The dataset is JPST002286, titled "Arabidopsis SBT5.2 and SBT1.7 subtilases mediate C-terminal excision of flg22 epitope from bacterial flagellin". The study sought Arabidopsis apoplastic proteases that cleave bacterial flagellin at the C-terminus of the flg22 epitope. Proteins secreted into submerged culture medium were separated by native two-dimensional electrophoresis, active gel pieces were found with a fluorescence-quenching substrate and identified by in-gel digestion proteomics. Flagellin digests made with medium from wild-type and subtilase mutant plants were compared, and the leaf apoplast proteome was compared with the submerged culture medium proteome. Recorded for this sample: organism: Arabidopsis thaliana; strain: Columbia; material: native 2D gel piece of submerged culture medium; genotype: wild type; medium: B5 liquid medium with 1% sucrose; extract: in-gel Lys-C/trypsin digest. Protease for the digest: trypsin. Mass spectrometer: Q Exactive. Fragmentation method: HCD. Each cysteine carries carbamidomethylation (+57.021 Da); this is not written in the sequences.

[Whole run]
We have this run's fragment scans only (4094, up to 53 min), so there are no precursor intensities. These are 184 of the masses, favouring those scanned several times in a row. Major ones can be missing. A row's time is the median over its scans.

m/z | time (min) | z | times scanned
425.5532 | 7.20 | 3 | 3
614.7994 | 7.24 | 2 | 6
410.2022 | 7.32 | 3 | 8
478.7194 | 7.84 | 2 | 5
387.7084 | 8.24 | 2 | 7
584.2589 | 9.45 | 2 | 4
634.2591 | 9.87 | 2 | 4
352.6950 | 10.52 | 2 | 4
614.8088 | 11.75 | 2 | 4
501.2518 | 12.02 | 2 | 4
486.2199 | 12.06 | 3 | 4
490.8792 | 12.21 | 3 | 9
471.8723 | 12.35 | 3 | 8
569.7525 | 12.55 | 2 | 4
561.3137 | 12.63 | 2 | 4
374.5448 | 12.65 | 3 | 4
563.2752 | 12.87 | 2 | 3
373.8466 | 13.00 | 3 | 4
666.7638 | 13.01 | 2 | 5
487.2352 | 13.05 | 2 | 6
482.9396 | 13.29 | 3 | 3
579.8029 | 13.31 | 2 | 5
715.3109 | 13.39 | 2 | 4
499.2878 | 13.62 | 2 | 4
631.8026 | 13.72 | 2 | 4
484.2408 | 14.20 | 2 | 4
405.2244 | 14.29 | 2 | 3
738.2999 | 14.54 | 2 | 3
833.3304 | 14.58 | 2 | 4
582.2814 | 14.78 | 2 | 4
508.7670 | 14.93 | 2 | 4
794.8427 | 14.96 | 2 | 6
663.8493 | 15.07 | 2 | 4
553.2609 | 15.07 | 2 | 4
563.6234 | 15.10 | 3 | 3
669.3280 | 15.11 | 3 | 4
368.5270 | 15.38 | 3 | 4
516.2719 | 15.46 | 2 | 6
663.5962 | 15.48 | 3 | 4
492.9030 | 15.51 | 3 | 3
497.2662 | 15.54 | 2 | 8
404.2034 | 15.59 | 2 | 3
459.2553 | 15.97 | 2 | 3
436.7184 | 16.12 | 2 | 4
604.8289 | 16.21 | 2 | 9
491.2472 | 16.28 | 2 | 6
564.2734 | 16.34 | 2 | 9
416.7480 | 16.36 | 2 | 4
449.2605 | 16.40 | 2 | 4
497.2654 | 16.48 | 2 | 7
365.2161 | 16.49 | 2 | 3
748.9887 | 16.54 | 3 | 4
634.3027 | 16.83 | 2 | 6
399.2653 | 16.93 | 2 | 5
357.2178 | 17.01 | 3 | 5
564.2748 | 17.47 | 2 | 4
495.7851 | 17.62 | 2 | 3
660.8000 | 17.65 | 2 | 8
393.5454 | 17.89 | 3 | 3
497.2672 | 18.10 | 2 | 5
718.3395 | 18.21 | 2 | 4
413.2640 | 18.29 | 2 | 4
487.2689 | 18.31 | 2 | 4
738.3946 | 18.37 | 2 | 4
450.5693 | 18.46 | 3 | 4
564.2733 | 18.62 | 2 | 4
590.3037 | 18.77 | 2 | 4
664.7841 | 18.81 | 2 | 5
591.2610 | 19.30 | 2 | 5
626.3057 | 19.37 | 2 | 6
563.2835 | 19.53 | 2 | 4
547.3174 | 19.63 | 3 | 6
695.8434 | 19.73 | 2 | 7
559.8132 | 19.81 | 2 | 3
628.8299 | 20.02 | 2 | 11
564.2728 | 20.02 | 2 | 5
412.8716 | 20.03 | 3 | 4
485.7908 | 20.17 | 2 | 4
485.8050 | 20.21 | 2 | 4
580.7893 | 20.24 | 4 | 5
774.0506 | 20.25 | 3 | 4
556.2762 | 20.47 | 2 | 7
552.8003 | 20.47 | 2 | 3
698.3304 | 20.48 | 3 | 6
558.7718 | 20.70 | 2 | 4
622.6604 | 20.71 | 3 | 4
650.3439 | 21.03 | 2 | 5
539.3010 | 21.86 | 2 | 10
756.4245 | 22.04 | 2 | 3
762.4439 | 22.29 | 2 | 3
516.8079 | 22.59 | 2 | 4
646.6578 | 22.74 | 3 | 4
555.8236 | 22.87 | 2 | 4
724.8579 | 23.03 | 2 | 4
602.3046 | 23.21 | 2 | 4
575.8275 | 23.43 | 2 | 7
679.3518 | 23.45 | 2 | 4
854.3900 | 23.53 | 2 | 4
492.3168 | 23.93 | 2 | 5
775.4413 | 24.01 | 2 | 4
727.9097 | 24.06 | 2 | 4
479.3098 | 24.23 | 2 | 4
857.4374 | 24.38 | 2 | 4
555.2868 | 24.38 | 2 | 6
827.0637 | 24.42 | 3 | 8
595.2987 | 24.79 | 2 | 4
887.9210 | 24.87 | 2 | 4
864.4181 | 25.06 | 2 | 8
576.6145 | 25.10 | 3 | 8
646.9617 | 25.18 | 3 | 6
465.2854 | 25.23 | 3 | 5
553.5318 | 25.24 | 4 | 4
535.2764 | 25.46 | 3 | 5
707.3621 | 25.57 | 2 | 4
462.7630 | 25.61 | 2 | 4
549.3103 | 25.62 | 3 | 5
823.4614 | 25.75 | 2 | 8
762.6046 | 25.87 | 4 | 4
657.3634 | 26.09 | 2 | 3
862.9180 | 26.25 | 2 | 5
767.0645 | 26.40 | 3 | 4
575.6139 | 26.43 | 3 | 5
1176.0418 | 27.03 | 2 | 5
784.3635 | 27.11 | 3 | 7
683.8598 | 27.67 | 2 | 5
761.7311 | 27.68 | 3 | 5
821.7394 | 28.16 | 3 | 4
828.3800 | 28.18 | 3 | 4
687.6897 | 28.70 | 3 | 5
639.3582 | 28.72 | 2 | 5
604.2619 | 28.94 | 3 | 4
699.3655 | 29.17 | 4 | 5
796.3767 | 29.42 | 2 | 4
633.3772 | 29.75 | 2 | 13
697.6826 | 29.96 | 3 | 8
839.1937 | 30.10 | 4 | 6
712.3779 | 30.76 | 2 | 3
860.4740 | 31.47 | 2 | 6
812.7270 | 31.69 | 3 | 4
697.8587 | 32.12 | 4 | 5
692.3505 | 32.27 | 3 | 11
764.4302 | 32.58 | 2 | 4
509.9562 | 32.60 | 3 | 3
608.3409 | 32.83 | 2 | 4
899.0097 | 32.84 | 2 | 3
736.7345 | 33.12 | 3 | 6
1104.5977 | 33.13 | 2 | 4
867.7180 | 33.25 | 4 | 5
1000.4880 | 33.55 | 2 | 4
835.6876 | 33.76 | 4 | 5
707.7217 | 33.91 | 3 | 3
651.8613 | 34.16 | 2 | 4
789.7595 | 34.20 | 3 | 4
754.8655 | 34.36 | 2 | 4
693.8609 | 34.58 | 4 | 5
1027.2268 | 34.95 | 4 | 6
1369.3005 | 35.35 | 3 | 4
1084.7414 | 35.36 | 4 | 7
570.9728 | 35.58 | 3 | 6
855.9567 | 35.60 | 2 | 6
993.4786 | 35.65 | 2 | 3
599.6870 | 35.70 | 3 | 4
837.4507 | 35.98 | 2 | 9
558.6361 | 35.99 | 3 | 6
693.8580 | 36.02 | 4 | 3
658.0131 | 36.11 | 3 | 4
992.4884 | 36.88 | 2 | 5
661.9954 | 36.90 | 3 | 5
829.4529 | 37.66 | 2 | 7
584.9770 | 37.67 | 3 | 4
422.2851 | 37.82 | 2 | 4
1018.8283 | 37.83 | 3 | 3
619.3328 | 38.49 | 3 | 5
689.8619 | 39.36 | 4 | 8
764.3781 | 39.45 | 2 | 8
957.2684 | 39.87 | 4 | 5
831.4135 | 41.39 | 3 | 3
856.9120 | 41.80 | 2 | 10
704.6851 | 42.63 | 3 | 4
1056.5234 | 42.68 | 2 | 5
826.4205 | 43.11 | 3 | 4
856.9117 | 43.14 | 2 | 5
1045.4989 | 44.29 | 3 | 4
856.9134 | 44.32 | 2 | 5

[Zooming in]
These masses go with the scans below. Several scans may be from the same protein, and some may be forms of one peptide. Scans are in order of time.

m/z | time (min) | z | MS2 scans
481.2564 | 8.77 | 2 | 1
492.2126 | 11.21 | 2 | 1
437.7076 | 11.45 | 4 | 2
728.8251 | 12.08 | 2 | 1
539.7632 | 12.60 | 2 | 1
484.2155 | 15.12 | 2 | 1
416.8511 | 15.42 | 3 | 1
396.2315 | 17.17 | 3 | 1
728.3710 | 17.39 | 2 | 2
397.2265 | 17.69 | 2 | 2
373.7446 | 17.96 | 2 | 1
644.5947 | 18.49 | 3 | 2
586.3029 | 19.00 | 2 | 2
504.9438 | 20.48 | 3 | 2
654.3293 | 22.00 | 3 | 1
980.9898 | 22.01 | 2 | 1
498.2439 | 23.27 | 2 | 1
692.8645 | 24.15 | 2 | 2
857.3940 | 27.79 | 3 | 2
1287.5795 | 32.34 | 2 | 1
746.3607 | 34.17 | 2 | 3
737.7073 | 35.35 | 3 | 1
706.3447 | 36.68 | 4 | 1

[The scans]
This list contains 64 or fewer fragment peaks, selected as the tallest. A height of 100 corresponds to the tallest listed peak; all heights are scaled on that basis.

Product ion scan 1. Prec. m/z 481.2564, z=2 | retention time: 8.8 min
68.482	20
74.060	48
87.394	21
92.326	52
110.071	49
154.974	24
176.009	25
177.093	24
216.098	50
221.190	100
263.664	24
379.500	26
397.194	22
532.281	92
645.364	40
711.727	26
Sequences that fit:
- TNTITAQGR	0.90
Fragment assignments: 532.28 y(5), 645.36 y(6), 216.10 b(2), 74.06 a(1)

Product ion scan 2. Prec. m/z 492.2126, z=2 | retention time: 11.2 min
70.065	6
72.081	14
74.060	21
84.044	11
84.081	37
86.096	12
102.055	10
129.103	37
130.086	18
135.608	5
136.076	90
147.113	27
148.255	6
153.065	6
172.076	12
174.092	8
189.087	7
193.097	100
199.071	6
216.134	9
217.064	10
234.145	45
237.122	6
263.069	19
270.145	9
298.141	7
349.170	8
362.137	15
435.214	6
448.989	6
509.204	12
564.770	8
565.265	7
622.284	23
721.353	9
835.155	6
Sequences that fit:
- M(ox)DVLCDSK	0.99
Fragment assignments: 147.11 y(1), 234.15 y(2), 349.17 y(3), 509.20 y(4), 622.28 y(5), 721.35 y(6), 263.07 b(2), 362.14 b(3), 129.10 y(1)-H2O, 130.09 y(1)-NH3, 216.13 y(2)-H2O, 199.07 b(2)-CH4SO, 298.14 b(3)-CH4SO, 72.08 immonium V, 84.08 immonium K-NH3, 86.10 immonium L/I

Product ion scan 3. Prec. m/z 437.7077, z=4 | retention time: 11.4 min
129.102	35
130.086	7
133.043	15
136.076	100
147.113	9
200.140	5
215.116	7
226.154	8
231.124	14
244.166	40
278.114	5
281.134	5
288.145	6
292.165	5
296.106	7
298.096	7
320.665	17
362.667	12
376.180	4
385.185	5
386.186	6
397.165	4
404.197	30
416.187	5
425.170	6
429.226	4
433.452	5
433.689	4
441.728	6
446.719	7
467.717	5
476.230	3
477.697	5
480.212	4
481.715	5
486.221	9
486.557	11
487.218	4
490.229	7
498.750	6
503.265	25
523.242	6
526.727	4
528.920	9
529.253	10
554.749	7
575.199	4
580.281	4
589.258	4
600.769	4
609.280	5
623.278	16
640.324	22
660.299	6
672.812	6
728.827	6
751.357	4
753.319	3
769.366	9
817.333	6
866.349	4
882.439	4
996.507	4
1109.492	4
Sequences that fit:
- YKHCYNLEHVCPK	0.99
Fragment assignments: 147.11 y(1), 244.17 y(2), 404.20 y(3), 503.27 y(4), 640.32 y(5), 320.67 y(5)^2, 769.37 y(6), 385.19 y(6)^2, 441.73 y(7)^2, 498.75 y(8)^2, 580.28 y(9)^2, 660.30 y(10)^2, 728.83 y(11)^2, 486.22 y(11)^3, 528.92 y(12)^3, 292.17 b(2), 429.23 b(3), 215.12 b(3)^2, 589.26 b(4), 433.69 b(6)^2, 490.23 b(7)^2, 554.75 b(8)^2, 623.28 b(9)^2, 672.81 b(10)^2, 129.10 y(1)-H2O, 130.09 y(1)-NH3, 226.15 y(2)-H2O, 386.19 y(3)-H2O, 751.36 y(6)-H2O, 376.18 y(6)-H2O^2, 425.17 b(6)-NH3^2, 481.72 b(7)-NH3^2, 433.45 parent-NH3^4, 278.11 YN internal, 298.10 HC internal, 397.17 HVC internal, 133.04 immonium C(cam), 136.08 immonium Y, 486.56 y(11)^3 13C, 529.25 y(12)^3 13C

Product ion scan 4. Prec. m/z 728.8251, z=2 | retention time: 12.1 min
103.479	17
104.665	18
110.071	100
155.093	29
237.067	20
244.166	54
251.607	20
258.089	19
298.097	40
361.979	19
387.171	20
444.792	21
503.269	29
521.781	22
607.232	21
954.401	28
Compared with scan 3, this peptide measures about 291.17 Da lighter. Shared peaks include that scan's y(2) and y(4). Moved by the same mass: scan 3's b(4) to 298.10 (b(2) here).
Sequences that fit:
- HCYNLEHVCPK	0.90
Fragment assignments: 244.17 y(2), 503.27 y(4), 298.10 b(2), 954.40 b(7), 387.17 y(3)-NH3, 258.09 CP internal, 110.07 immonium H

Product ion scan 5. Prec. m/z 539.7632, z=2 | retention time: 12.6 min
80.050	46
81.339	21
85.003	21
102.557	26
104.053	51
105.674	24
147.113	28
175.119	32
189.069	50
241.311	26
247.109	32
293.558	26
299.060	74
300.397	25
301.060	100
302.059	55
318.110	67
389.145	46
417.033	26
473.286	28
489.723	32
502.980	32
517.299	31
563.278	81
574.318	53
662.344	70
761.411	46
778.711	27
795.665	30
Sequences that fit:
- MGEVVSTEAR	0.99
Fragment assignments: 175.12 y(1), 563.28 y(5), 662.34 y(6), 761.41 y(7), 189.07 b(2), 318.11 b(3), 104.05 immonium M

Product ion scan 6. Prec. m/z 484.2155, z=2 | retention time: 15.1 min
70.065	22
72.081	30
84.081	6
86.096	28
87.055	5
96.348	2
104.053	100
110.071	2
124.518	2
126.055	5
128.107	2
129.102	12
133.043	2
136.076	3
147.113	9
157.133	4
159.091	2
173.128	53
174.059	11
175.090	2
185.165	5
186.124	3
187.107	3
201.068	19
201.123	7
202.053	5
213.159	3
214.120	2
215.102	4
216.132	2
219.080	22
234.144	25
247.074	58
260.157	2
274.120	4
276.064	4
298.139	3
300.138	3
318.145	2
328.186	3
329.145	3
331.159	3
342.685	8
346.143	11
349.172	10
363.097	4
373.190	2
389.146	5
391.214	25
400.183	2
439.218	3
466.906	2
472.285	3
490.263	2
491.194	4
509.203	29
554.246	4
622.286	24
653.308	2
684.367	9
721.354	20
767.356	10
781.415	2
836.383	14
Against scan 2, the neutral mass is about 15.99 Da lighter. Recurring here: that scan's y(1), y(2), y(3), y(4), y(5) and y(6). Moved by the same mass: scan 2's b(2) to 247.07, b(3) to 346.14.
Sequences that fit:
- MDVLCDSK	0.99
Fragment assignments: 147.11 y(1), 234.14 y(2), 349.17 y(3), 509.20 y(4), 622.29 y(5), 721.35 y(6), 836.38 y(7), 247.07 b(2), 346.14 b(3), 129.10 y(1)-H2O, 216.13 y(2)-H2O, 331.16 y(3)-H2O, 491.19 y(4)-H2O, 219.08 a(2), 318.15 a(3), 185.17 VL-CO internal, 187.11 DV-CO internal, 213.16 VL internal, 215.10 DV internal, 274.12 LC internal, 276.06 CD internal, 328.19 DVL internal, 363.10 CDS internal, 373.19 VLC internal, 389.15 LCD internal, 72.08 immonium V, 84.08 immonium K-NH3, 86.10 immonium L/I, 104.05 immonium M, 133.04 immonium C(cam)

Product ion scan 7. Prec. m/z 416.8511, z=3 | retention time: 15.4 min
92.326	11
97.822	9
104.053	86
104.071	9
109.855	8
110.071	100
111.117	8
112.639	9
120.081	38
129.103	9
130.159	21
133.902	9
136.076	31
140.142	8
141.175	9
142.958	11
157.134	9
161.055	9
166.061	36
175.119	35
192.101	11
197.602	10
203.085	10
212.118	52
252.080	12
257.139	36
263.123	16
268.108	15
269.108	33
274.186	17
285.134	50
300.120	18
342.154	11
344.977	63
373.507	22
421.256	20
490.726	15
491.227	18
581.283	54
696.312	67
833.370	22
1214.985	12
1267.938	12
Sequences that fit:
- MHFHDCFVR	0.99
Fragment assignments: 175.12 y(1), 274.19 y(2), 421.26 y(3), 581.28 y(4), 696.31 y(5), 833.37 y(6), 490.73 y(7)^2, 269.11 b(2), 257.14 HF-CO internal, 285.13 HF internal, 104.05 immonium M, 110.07 immonium H, 120.08 immonium F, 491.23 y(7)^2 13C

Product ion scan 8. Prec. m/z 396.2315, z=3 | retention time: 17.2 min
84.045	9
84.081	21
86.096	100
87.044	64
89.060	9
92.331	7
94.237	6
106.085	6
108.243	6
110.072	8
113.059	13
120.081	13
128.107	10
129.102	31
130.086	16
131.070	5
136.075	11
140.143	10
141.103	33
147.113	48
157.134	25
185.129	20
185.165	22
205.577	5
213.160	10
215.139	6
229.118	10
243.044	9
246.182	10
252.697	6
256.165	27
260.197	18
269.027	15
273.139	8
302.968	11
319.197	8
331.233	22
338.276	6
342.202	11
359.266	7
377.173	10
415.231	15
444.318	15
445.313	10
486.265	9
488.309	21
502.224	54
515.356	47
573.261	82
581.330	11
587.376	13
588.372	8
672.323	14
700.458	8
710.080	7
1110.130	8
Sequences that fit:
- TREDAVALALK	0.75
- TREDAVAIALK	0.25
Fragment assignments (first sequence): 147.11 y(1), 260.20 y(2), 331.23 y(3), 444.32 y(4), 515.36 y(5), 502.22 b(4), 573.26 b(5), 672.32 b(6), 129.10 y(1)-H2O, 130.09 y(1)-NH3, 157.13 AL-CO internal, 185.13 AL internal, 256.17 ALA internal, 84.05 immonium E-H2O, 84.08 immonium K-NH3, 86.10 immonium L/I

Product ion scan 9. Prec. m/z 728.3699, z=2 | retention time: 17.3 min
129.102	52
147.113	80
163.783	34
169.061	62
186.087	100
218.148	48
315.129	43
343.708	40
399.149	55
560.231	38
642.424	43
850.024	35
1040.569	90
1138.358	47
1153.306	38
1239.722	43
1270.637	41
Sequences that fit:
- GQETPGEDPLVVSK	0.90
Fragment assignments: 147.11 y(1), 642.42 y(6), 1040.57 y(10), 1270.64 y(12), 186.09 b(2), 315.13 b(3), 129.10 y(1)-H2O, 169.06 b(2)-NH3, 399.15 b(4)-NH3

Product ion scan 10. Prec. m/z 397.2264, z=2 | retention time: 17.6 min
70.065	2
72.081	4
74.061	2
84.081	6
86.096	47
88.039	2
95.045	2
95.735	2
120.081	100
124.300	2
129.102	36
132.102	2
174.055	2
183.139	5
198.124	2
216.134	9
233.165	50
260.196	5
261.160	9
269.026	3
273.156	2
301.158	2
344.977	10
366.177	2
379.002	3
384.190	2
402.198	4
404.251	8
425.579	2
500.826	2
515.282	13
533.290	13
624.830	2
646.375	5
Sequences that fit:
- FLEGSKI	0.80
Fragment assignments: 132.10 y(1), 260.20 y(2), 404.25 y(4), 533.29 y(5), 646.38 y(6), 261.16 b(2), 515.28 y(5)-H2O, 233.17 a(2), 198.12 SK-H2O internal, 216.13 SK internal, 273.16 GSK internal, 402.20 EGSK internal, 84.08 immonium K-NH3, 86.10 immonium L/I, 120.08 immonium F

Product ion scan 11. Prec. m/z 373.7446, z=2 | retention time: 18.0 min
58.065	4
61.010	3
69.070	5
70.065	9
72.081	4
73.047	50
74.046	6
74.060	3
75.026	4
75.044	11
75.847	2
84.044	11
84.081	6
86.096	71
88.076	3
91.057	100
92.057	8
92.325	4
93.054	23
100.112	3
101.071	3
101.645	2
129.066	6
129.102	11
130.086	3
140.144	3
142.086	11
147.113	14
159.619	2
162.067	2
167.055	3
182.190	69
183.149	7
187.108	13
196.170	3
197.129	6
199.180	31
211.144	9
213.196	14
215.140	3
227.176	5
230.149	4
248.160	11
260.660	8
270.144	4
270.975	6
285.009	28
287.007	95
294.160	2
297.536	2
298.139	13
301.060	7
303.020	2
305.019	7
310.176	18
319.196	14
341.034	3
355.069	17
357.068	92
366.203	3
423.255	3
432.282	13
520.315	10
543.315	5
Sequences that fit: not identified

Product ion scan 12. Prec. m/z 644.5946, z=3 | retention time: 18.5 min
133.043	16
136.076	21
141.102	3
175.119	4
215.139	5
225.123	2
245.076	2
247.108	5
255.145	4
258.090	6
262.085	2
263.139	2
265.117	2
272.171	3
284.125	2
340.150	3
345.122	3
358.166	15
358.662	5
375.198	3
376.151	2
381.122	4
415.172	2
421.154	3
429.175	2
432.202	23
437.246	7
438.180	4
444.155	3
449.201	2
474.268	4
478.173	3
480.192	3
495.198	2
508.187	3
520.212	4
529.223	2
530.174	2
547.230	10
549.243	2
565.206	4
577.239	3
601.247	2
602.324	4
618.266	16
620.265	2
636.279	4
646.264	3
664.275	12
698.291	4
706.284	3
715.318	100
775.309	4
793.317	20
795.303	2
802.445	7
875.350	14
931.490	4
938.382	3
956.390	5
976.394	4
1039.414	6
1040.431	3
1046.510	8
Sequences that fit:
- SPCYGVEYTCPADCPR	0.99
Fragment assignments: 175.12 y(1), 272.17 y(2), 432.20 y(3), 547.23 y(4), 618.27 y(5), 715.32 y(6), 358.17 y(6)^2, 875.35 y(7), 438.18 y(7)^2, 976.39 y(8), 345.12 b(3), 508.19 b(4), 565.21 b(5), 664.28 b(6), 793.32 b(7), 956.39 b(8), 255.15 y(2)-NH3, 415.17 y(3)-NH3, 529.22 y(4)-H2O, 698.29 y(6)-NH3, 429.18 y(7)-H2O^2, 480.19 y(8)-NH3^2, 646.26 b(6)-H2O, 775.31 b(7)-H2O, 1039.41 b(9)-H2O, 636.28 a(6), 247.11 YT-H2O internal, 258.09 PC internal, 262.09 TC internal, 265.12 YT internal, 284.13 PAD internal, 381.12 CYG internal, 421.15 PCY internal, 444.16 CPAD internal, 449.20 YGVE internal, 478.17 PCYG internal, 577.24 PCYGV internal, 706.28 PCYGVE internal, 133.04 immonium C(cam), 136.08 immonium Y

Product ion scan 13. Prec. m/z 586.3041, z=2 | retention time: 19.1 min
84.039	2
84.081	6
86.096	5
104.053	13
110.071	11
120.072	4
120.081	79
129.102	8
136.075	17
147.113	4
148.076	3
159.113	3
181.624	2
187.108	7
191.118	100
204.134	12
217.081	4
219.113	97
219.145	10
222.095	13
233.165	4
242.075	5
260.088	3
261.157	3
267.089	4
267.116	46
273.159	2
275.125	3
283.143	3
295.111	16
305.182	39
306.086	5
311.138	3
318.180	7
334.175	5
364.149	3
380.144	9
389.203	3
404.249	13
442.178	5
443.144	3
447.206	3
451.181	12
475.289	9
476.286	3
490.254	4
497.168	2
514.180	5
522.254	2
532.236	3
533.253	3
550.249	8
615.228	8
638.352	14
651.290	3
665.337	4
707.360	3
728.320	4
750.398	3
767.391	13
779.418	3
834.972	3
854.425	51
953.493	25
Sequences that fit:
- AFVSEYAVTGK	0.99
Fragment assignments: 147.11 y(1), 204.13 y(2), 305.18 y(3), 404.25 y(4), 475.29 y(5), 638.35 y(6), 767.39 y(7), 854.43 y(8), 953.49 y(9), 219.11 b(2), 318.18 b(3), 129.10 y(1)-H2O, 187.11 y(2)-NH3, 191.12 a(2), 217.08 SE internal, 334.18 FVS internal, 364.15 EYA internal, 380.14 SEY internal, 451.18 SEYA internal, 84.08 immonium K-NH3, 120.08 immonium F, 136.08 immonium Y

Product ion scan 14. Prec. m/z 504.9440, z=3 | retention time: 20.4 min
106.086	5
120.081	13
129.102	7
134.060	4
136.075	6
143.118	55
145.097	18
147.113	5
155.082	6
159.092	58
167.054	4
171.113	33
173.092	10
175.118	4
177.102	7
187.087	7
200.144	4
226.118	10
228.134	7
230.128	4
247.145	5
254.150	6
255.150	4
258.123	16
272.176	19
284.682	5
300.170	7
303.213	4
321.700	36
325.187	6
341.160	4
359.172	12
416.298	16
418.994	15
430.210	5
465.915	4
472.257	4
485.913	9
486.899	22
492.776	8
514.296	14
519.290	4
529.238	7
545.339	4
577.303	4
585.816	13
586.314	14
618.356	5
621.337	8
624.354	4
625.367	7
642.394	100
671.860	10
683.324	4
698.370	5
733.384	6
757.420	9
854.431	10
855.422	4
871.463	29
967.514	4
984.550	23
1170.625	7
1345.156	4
Sequences that fit:
- VATAWLNDPEIRK	0.99
Fragment assignments: 147.11 y(1), 303.21 y(2), 416.30 y(3), 545.34 y(4), 642.39 y(5), 321.70 y(5)^2, 757.42 y(6), 871.46 y(7), 984.55 y(8), 492.78 y(8)^2, 1170.63 y(9), 585.82 y(9)^2, 621.34 y(10)^2, 671.86 y(11)^2, 171.11 b(2), 129.10 y(1)-H2O, 625.37 y(5)-NH3, 854.43 y(7)-NH3, 967.51 y(8)-NH3, 577.30 y(9)-NH3^2, 698.37 y(12)-H2O^2, 254.15 b(3)-H2O, 325.19 b(4)-H2O, 624.35 b(6)-H2O, 143.12 a(2), 145.10 AT-CO internal, 155.08 AT-H2O internal, 173.09 AT internal, 228.13 LN internal, 230.13 AW-CO internal, 258.12 AW internal, 272.18 WL-CO internal, 300.17 WL internal, 341.16 TAW-H2O internal, 359.17 TAW internal, 430.21 ATAW internal, 472.26 TAWL internal, 529.24 WLND internal, 159.09 immonium W, 586.31 y(9)^2 13C

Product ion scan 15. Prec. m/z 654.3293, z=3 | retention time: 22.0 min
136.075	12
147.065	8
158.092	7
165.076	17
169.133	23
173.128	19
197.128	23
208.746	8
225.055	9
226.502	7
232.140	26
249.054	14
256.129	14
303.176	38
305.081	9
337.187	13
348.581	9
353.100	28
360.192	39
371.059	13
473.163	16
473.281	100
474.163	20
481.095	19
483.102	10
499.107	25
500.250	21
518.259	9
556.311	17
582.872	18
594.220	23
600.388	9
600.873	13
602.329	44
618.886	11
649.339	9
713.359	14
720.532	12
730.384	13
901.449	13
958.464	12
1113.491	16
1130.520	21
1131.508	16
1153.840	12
Sequences that fit:
- SAPVYITVGDGGNQEGLAGR	0.99
Fragment assignments: 232.14 y(2), 303.18 y(3), 473.28 y(5), 602.33 y(6), 730.38 y(7), 901.45 y(9), 958.46 y(10), 1130.52 y(12), 256.13 b(3), 518.26 b(5), 158.09 y(1)-NH3, 713.36 y(7)-NH3, 1113.49 y(12)-NH3, 337.19 b(4)-H2O, 500.25 b(5)-H2O, 169.13 PV-CO internal, 197.13 PV internal, 360.19 PVY internal, 136.08 immonium Y

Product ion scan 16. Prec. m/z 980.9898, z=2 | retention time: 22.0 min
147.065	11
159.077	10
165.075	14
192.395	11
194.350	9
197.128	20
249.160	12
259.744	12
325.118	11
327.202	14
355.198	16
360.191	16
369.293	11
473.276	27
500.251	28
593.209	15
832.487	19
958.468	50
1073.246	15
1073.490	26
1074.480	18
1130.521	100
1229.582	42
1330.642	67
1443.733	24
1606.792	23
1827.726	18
Same neutral mass as scan 15, in a different charge state and at about the same time. Recurring here: that scan's y(5), y(10) and y(12).
Sequences that fit:
- SAPVYITVGDGGNQEGLAGR	0.90
Fragment assignments: 473.28 y(5), 958.47 y(10), 1073.49 y(11), 1130.52 y(12), 1229.58 y(13), 1330.64 y(14), 1443.73 y(15), 1606.79 y(16), 159.08 b(2), 355.20 b(4), 500.25 b(5)-H2O, 327.20 a(4), 197.13 PV internal, 360.19 PVY internal

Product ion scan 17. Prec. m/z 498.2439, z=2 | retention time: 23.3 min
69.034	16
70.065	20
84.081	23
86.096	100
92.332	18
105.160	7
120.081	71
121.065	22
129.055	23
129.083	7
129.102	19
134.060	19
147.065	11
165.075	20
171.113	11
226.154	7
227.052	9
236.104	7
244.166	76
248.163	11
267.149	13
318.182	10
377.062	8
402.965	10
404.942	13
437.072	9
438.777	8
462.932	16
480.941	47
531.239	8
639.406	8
Sequences that fit:
- LGFFDGDPK	0.99
Fragment assignments: 244.17 y(2), 531.24 y(5), 171.11 b(2), 318.18 b(3), 129.10 y(1)-H2O, 226.15 y(2)-H2O, 70.07 immonium P, 84.08 immonium K-NH3, 86.10 immonium L/I, 120.08 immonium F

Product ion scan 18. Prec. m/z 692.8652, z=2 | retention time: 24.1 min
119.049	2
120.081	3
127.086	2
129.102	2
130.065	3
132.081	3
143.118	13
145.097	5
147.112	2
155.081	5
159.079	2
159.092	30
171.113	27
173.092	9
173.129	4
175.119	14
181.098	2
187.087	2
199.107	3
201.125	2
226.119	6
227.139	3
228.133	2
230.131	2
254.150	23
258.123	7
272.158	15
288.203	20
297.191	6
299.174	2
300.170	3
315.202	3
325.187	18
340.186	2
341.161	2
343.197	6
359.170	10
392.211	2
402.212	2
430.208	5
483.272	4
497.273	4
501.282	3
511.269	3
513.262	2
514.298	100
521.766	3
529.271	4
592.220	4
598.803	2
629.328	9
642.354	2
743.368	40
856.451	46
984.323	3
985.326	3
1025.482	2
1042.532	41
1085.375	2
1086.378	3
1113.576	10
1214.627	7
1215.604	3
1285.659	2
Against scan 14, the neutral mass is about 128.09 Da lighter. The peaks in common include that scan's b(2). Moved by the same mass: scan 14's y(2) to 175.12 (y(1) here), y(3) to 288.20 (y(2) here), y(5) to 514.30 (y(4) here), y(6) to 629.33 (y(5) here), y(7) to 743.37 (y(6) here).
Sequences that fit:
- VATAWLNDPEIR	0.99
Fragment assignments: 175.12 y(1), 288.20 y(2), 514.30 y(4), 629.33 y(5), 743.37 y(6), 856.45 y(7), 1042.53 y(8), 521.77 y(8)^2, 1113.58 y(9), 1214.63 y(10), 1285.66 y(11), 171.11 b(2), 272.16 b(3), 343.20 b(4), 529.27 b(5), 642.35 b(6), 497.27 y(4)-NH3, 513.26 y(8)-NH3^2, 598.80 y(10)-H2O^2, 254.15 b(3)-H2O, 325.19 b(4)-H2O, 511.27 b(5)-H2O, 143.12 a(2), 315.20 a(4), 501.28 a(5), 145.10 AT-CO internal, 155.08 AT-H2O internal, 173.09 AT internal, 228.13 LN internal, 230.13 AW-CO internal, 258.12 AW internal, 300.17 WL internal, 340.19 PEI internal, 341.16 TAW-H2O internal, 359.17 TAW internal, 430.21 ATAW internal, 159.09 immonium W

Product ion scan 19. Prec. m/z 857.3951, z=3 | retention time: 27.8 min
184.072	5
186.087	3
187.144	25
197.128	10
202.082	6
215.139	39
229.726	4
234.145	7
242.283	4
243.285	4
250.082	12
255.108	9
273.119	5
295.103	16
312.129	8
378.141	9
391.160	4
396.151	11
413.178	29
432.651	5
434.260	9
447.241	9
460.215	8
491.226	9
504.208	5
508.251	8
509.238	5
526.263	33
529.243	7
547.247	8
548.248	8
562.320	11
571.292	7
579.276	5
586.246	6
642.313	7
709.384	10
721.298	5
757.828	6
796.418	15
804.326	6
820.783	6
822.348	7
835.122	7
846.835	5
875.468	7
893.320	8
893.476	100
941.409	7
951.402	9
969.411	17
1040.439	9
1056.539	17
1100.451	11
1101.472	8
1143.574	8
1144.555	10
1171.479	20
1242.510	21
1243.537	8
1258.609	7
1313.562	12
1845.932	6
Sequences that fit:
- GFYTHDTFMAAANSYPSFGASISK	0.99
Fragment assignments: 234.15 y(2), 434.26 y(4), 562.32 y(6), 709.38 y(7), 796.42 y(8), 893.48 y(9), 447.24 y(9)^2, 1056.54 y(10), 1143.57 y(11), 721.30 b(6), 822.35 b(7), 969.41 b(8), 1100.45 b(9), 1171.48 b(10), 586.25 b(10)^2, 1242.51 b(11), 1313.56 b(12), 757.83 b(14)^2, 875.47 y(9)-H2O, 804.33 b(7)-H2O, 951.40 b(8)-H2O, 941.41 a(8), 184.07 NS-H2O internal, 186.09 AN internal, 202.08 NS internal, 255.11 ANS-H2O internal, 273.12 ANS internal

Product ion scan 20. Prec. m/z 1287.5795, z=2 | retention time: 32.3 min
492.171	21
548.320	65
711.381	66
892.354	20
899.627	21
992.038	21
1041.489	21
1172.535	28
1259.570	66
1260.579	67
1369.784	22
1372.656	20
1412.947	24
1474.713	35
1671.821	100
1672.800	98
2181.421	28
Sequences that fit:
- FTFGDGDYPTTISMTNDYPIYR	0.90
Fragment assignments: 548.32 y(4), 711.38 y(5), 1041.49 y(8), 1172.54 y(9), 1259.57 y(10), 1372.66 y(11), 1671.82 y(14), 1260.58 y(10) 13C

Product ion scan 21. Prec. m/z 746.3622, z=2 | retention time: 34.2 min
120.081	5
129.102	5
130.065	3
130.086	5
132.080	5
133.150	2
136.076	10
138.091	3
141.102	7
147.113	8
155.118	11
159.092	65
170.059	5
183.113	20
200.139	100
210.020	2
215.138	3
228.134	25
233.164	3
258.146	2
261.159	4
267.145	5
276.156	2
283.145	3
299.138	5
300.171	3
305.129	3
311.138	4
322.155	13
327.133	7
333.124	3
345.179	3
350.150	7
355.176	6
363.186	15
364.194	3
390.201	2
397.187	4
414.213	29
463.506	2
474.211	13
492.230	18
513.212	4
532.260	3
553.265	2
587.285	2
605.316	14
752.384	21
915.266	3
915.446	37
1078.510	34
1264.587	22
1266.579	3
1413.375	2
Sequences that fit:
- NLWYYFIESEK	0.99
Fragment assignments: 147.11 y(1), 276.16 y(2), 363.19 y(3), 492.23 y(4), 605.32 y(5), 752.38 y(6), 915.45 y(7), 1078.51 y(8), 1264.59 y(9), 228.13 b(2), 414.21 b(3), 129.10 y(1)-H2O, 130.09 y(1)-NH3, 258.15 y(2)-H2O, 345.18 y(3)-H2O, 397.19 b(3)-NH3, 200.14 a(2), 233.16 FI-CO internal, 261.16 FI internal, 283.15 YF-CO internal, 299.14 YY-CO internal, 300.17 LW internal, 311.14 YF internal, 322.16 WY-CO internal, 327.13 YY internal, 350.15 WY internal, 390.20 FIE internal, 513.21 WYY internal, 553.27 YFIE internal, 587.29 YYFI internal, 120.08 immonium F, 136.08 immonium Y, 159.09 immonium W

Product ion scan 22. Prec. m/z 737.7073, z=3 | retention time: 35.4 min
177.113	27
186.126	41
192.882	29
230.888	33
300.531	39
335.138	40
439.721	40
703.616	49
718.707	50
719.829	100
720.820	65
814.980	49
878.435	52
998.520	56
Sequences that fit:
- GKLGKPSHLGDENKSGNTESR	0.60
Fragment assignments: 878.44 y(8), 439.72 y(8)^2, 186.13 b(2)

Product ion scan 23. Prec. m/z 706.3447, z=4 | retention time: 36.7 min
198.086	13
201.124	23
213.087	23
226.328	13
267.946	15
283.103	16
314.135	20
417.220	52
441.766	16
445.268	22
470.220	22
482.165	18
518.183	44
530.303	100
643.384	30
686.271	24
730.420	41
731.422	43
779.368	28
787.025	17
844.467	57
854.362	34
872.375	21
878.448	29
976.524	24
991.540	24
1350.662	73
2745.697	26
Sequences that fit:
- SSGGGGDPAVSLEGTVTPDFFNSILNQR	0.90
Fragment assignments: 417.22 y(3), 530.30 y(4), 643.38 y(5), 730.42 y(6), 844.47 y(7), 991.54 y(8), 1350.66 y(11), 518.18 b(7), 686.27 b(9), 872.38 b(11), 854.36 b(11)-H2O, 201.12 SL internal, 213.09 DP internal, 314.14 TPD internal

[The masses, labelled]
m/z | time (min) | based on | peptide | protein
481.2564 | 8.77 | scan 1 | TNTITAQGR | PME17
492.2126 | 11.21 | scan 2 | M(ox)DVLCDSK | ASD1
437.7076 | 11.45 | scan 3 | YKHCYNLEHVCPK | Uncharacterized protein (Q9LT74)
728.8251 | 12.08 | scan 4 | HCYNLEHVCPK | Uncharacterized protein (Q9LT74)
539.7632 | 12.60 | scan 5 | MGEVVSTEAR | BXL5
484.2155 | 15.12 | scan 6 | MDVLCDSK | ASD1
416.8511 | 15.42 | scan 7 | MHFHDCFVR | PER39 (or a close relative)
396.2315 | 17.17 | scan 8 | TREDAVALALK (I or L uncertain) | BXL5
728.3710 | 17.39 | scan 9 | GQETPGEDPLVVSK | BXL5
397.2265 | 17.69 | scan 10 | FLEGSKI (uncertain) | SCPL20, if the peptide is right
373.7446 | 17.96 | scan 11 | unknown | -
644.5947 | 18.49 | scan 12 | SPCYGVEYTCPADCPR | Uncharacterized protein (Q9LT74)
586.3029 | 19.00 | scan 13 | AFVSEYAVTGK | ASD1
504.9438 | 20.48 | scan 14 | VATAWLNDPEIRK | SCPL20
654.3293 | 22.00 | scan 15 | SAPVYITVGDGGNQEGLAGR | PAP26
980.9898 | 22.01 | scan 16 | SAPVYITVGDGGNQEGLAGR | PAP26
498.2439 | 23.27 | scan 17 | LGFFDGDPK | BXL5 (or a close relative)
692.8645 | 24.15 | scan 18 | VATAWLNDPEIR | SCPL20
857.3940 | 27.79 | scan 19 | GFYTHDTFMAAANSYPSFGASISK | CHI
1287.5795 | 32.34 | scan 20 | FTFGDGDYPTTISMTNDYPIYR | KTI6
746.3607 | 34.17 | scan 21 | NLWYYFIESEK | SCPL20
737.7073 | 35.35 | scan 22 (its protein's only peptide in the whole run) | GKLGKPSHLGDENKSGNTESR (uncertain) | Linoleate 9S-lipoxygenase 5 (A0AC58S4I1), if the peptide is right (rests on one peptide)
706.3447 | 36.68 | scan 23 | SSGGGGDPAVSLEGTVTPDFFNSILNQR | CHI

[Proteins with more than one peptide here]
- Scans 2, 6 and 13: 2 peptides of Alpha-L-arabinofuranosidase 1 (ASD1, Q9SG80, Arabidopsis thaliana). These scans cover residues 127-134 and 461-471 of its 678 residues.
- Scans 3, 4 and 12: 3 peptides of Uncharacterized protein (Q9LT74, Arabidopsis thaliana). These scans cover residues 94-106 and 342-357 of its 631 residues.
- Scans 5, 8, 9 and 17: 4 peptides of Probable beta-D-xylosidase 5 (BXL5, Q9LJN4, Arabidopsis thaliana). These scans cover residues 130-139, 167-180, 307-317 and 360-368 of its 781 residues. 1 of the peptides could also come from a close relative.
- Scans 14, 18 and 21: 3 peptides of Serine carboxypeptidase-like 20 (SCPL20, Q8L7B2, Arabidopsis thaliana). These scans cover residues 63-73 and 358-370 of its 497 residues. Scan 10 may belong here too.
- Scans 19 and 23: 2 peptides of Endochitinase CHI (CHI, O24603, Arabidopsis thaliana). These scans cover residues 66-93 and 100-123 of its 277 residues.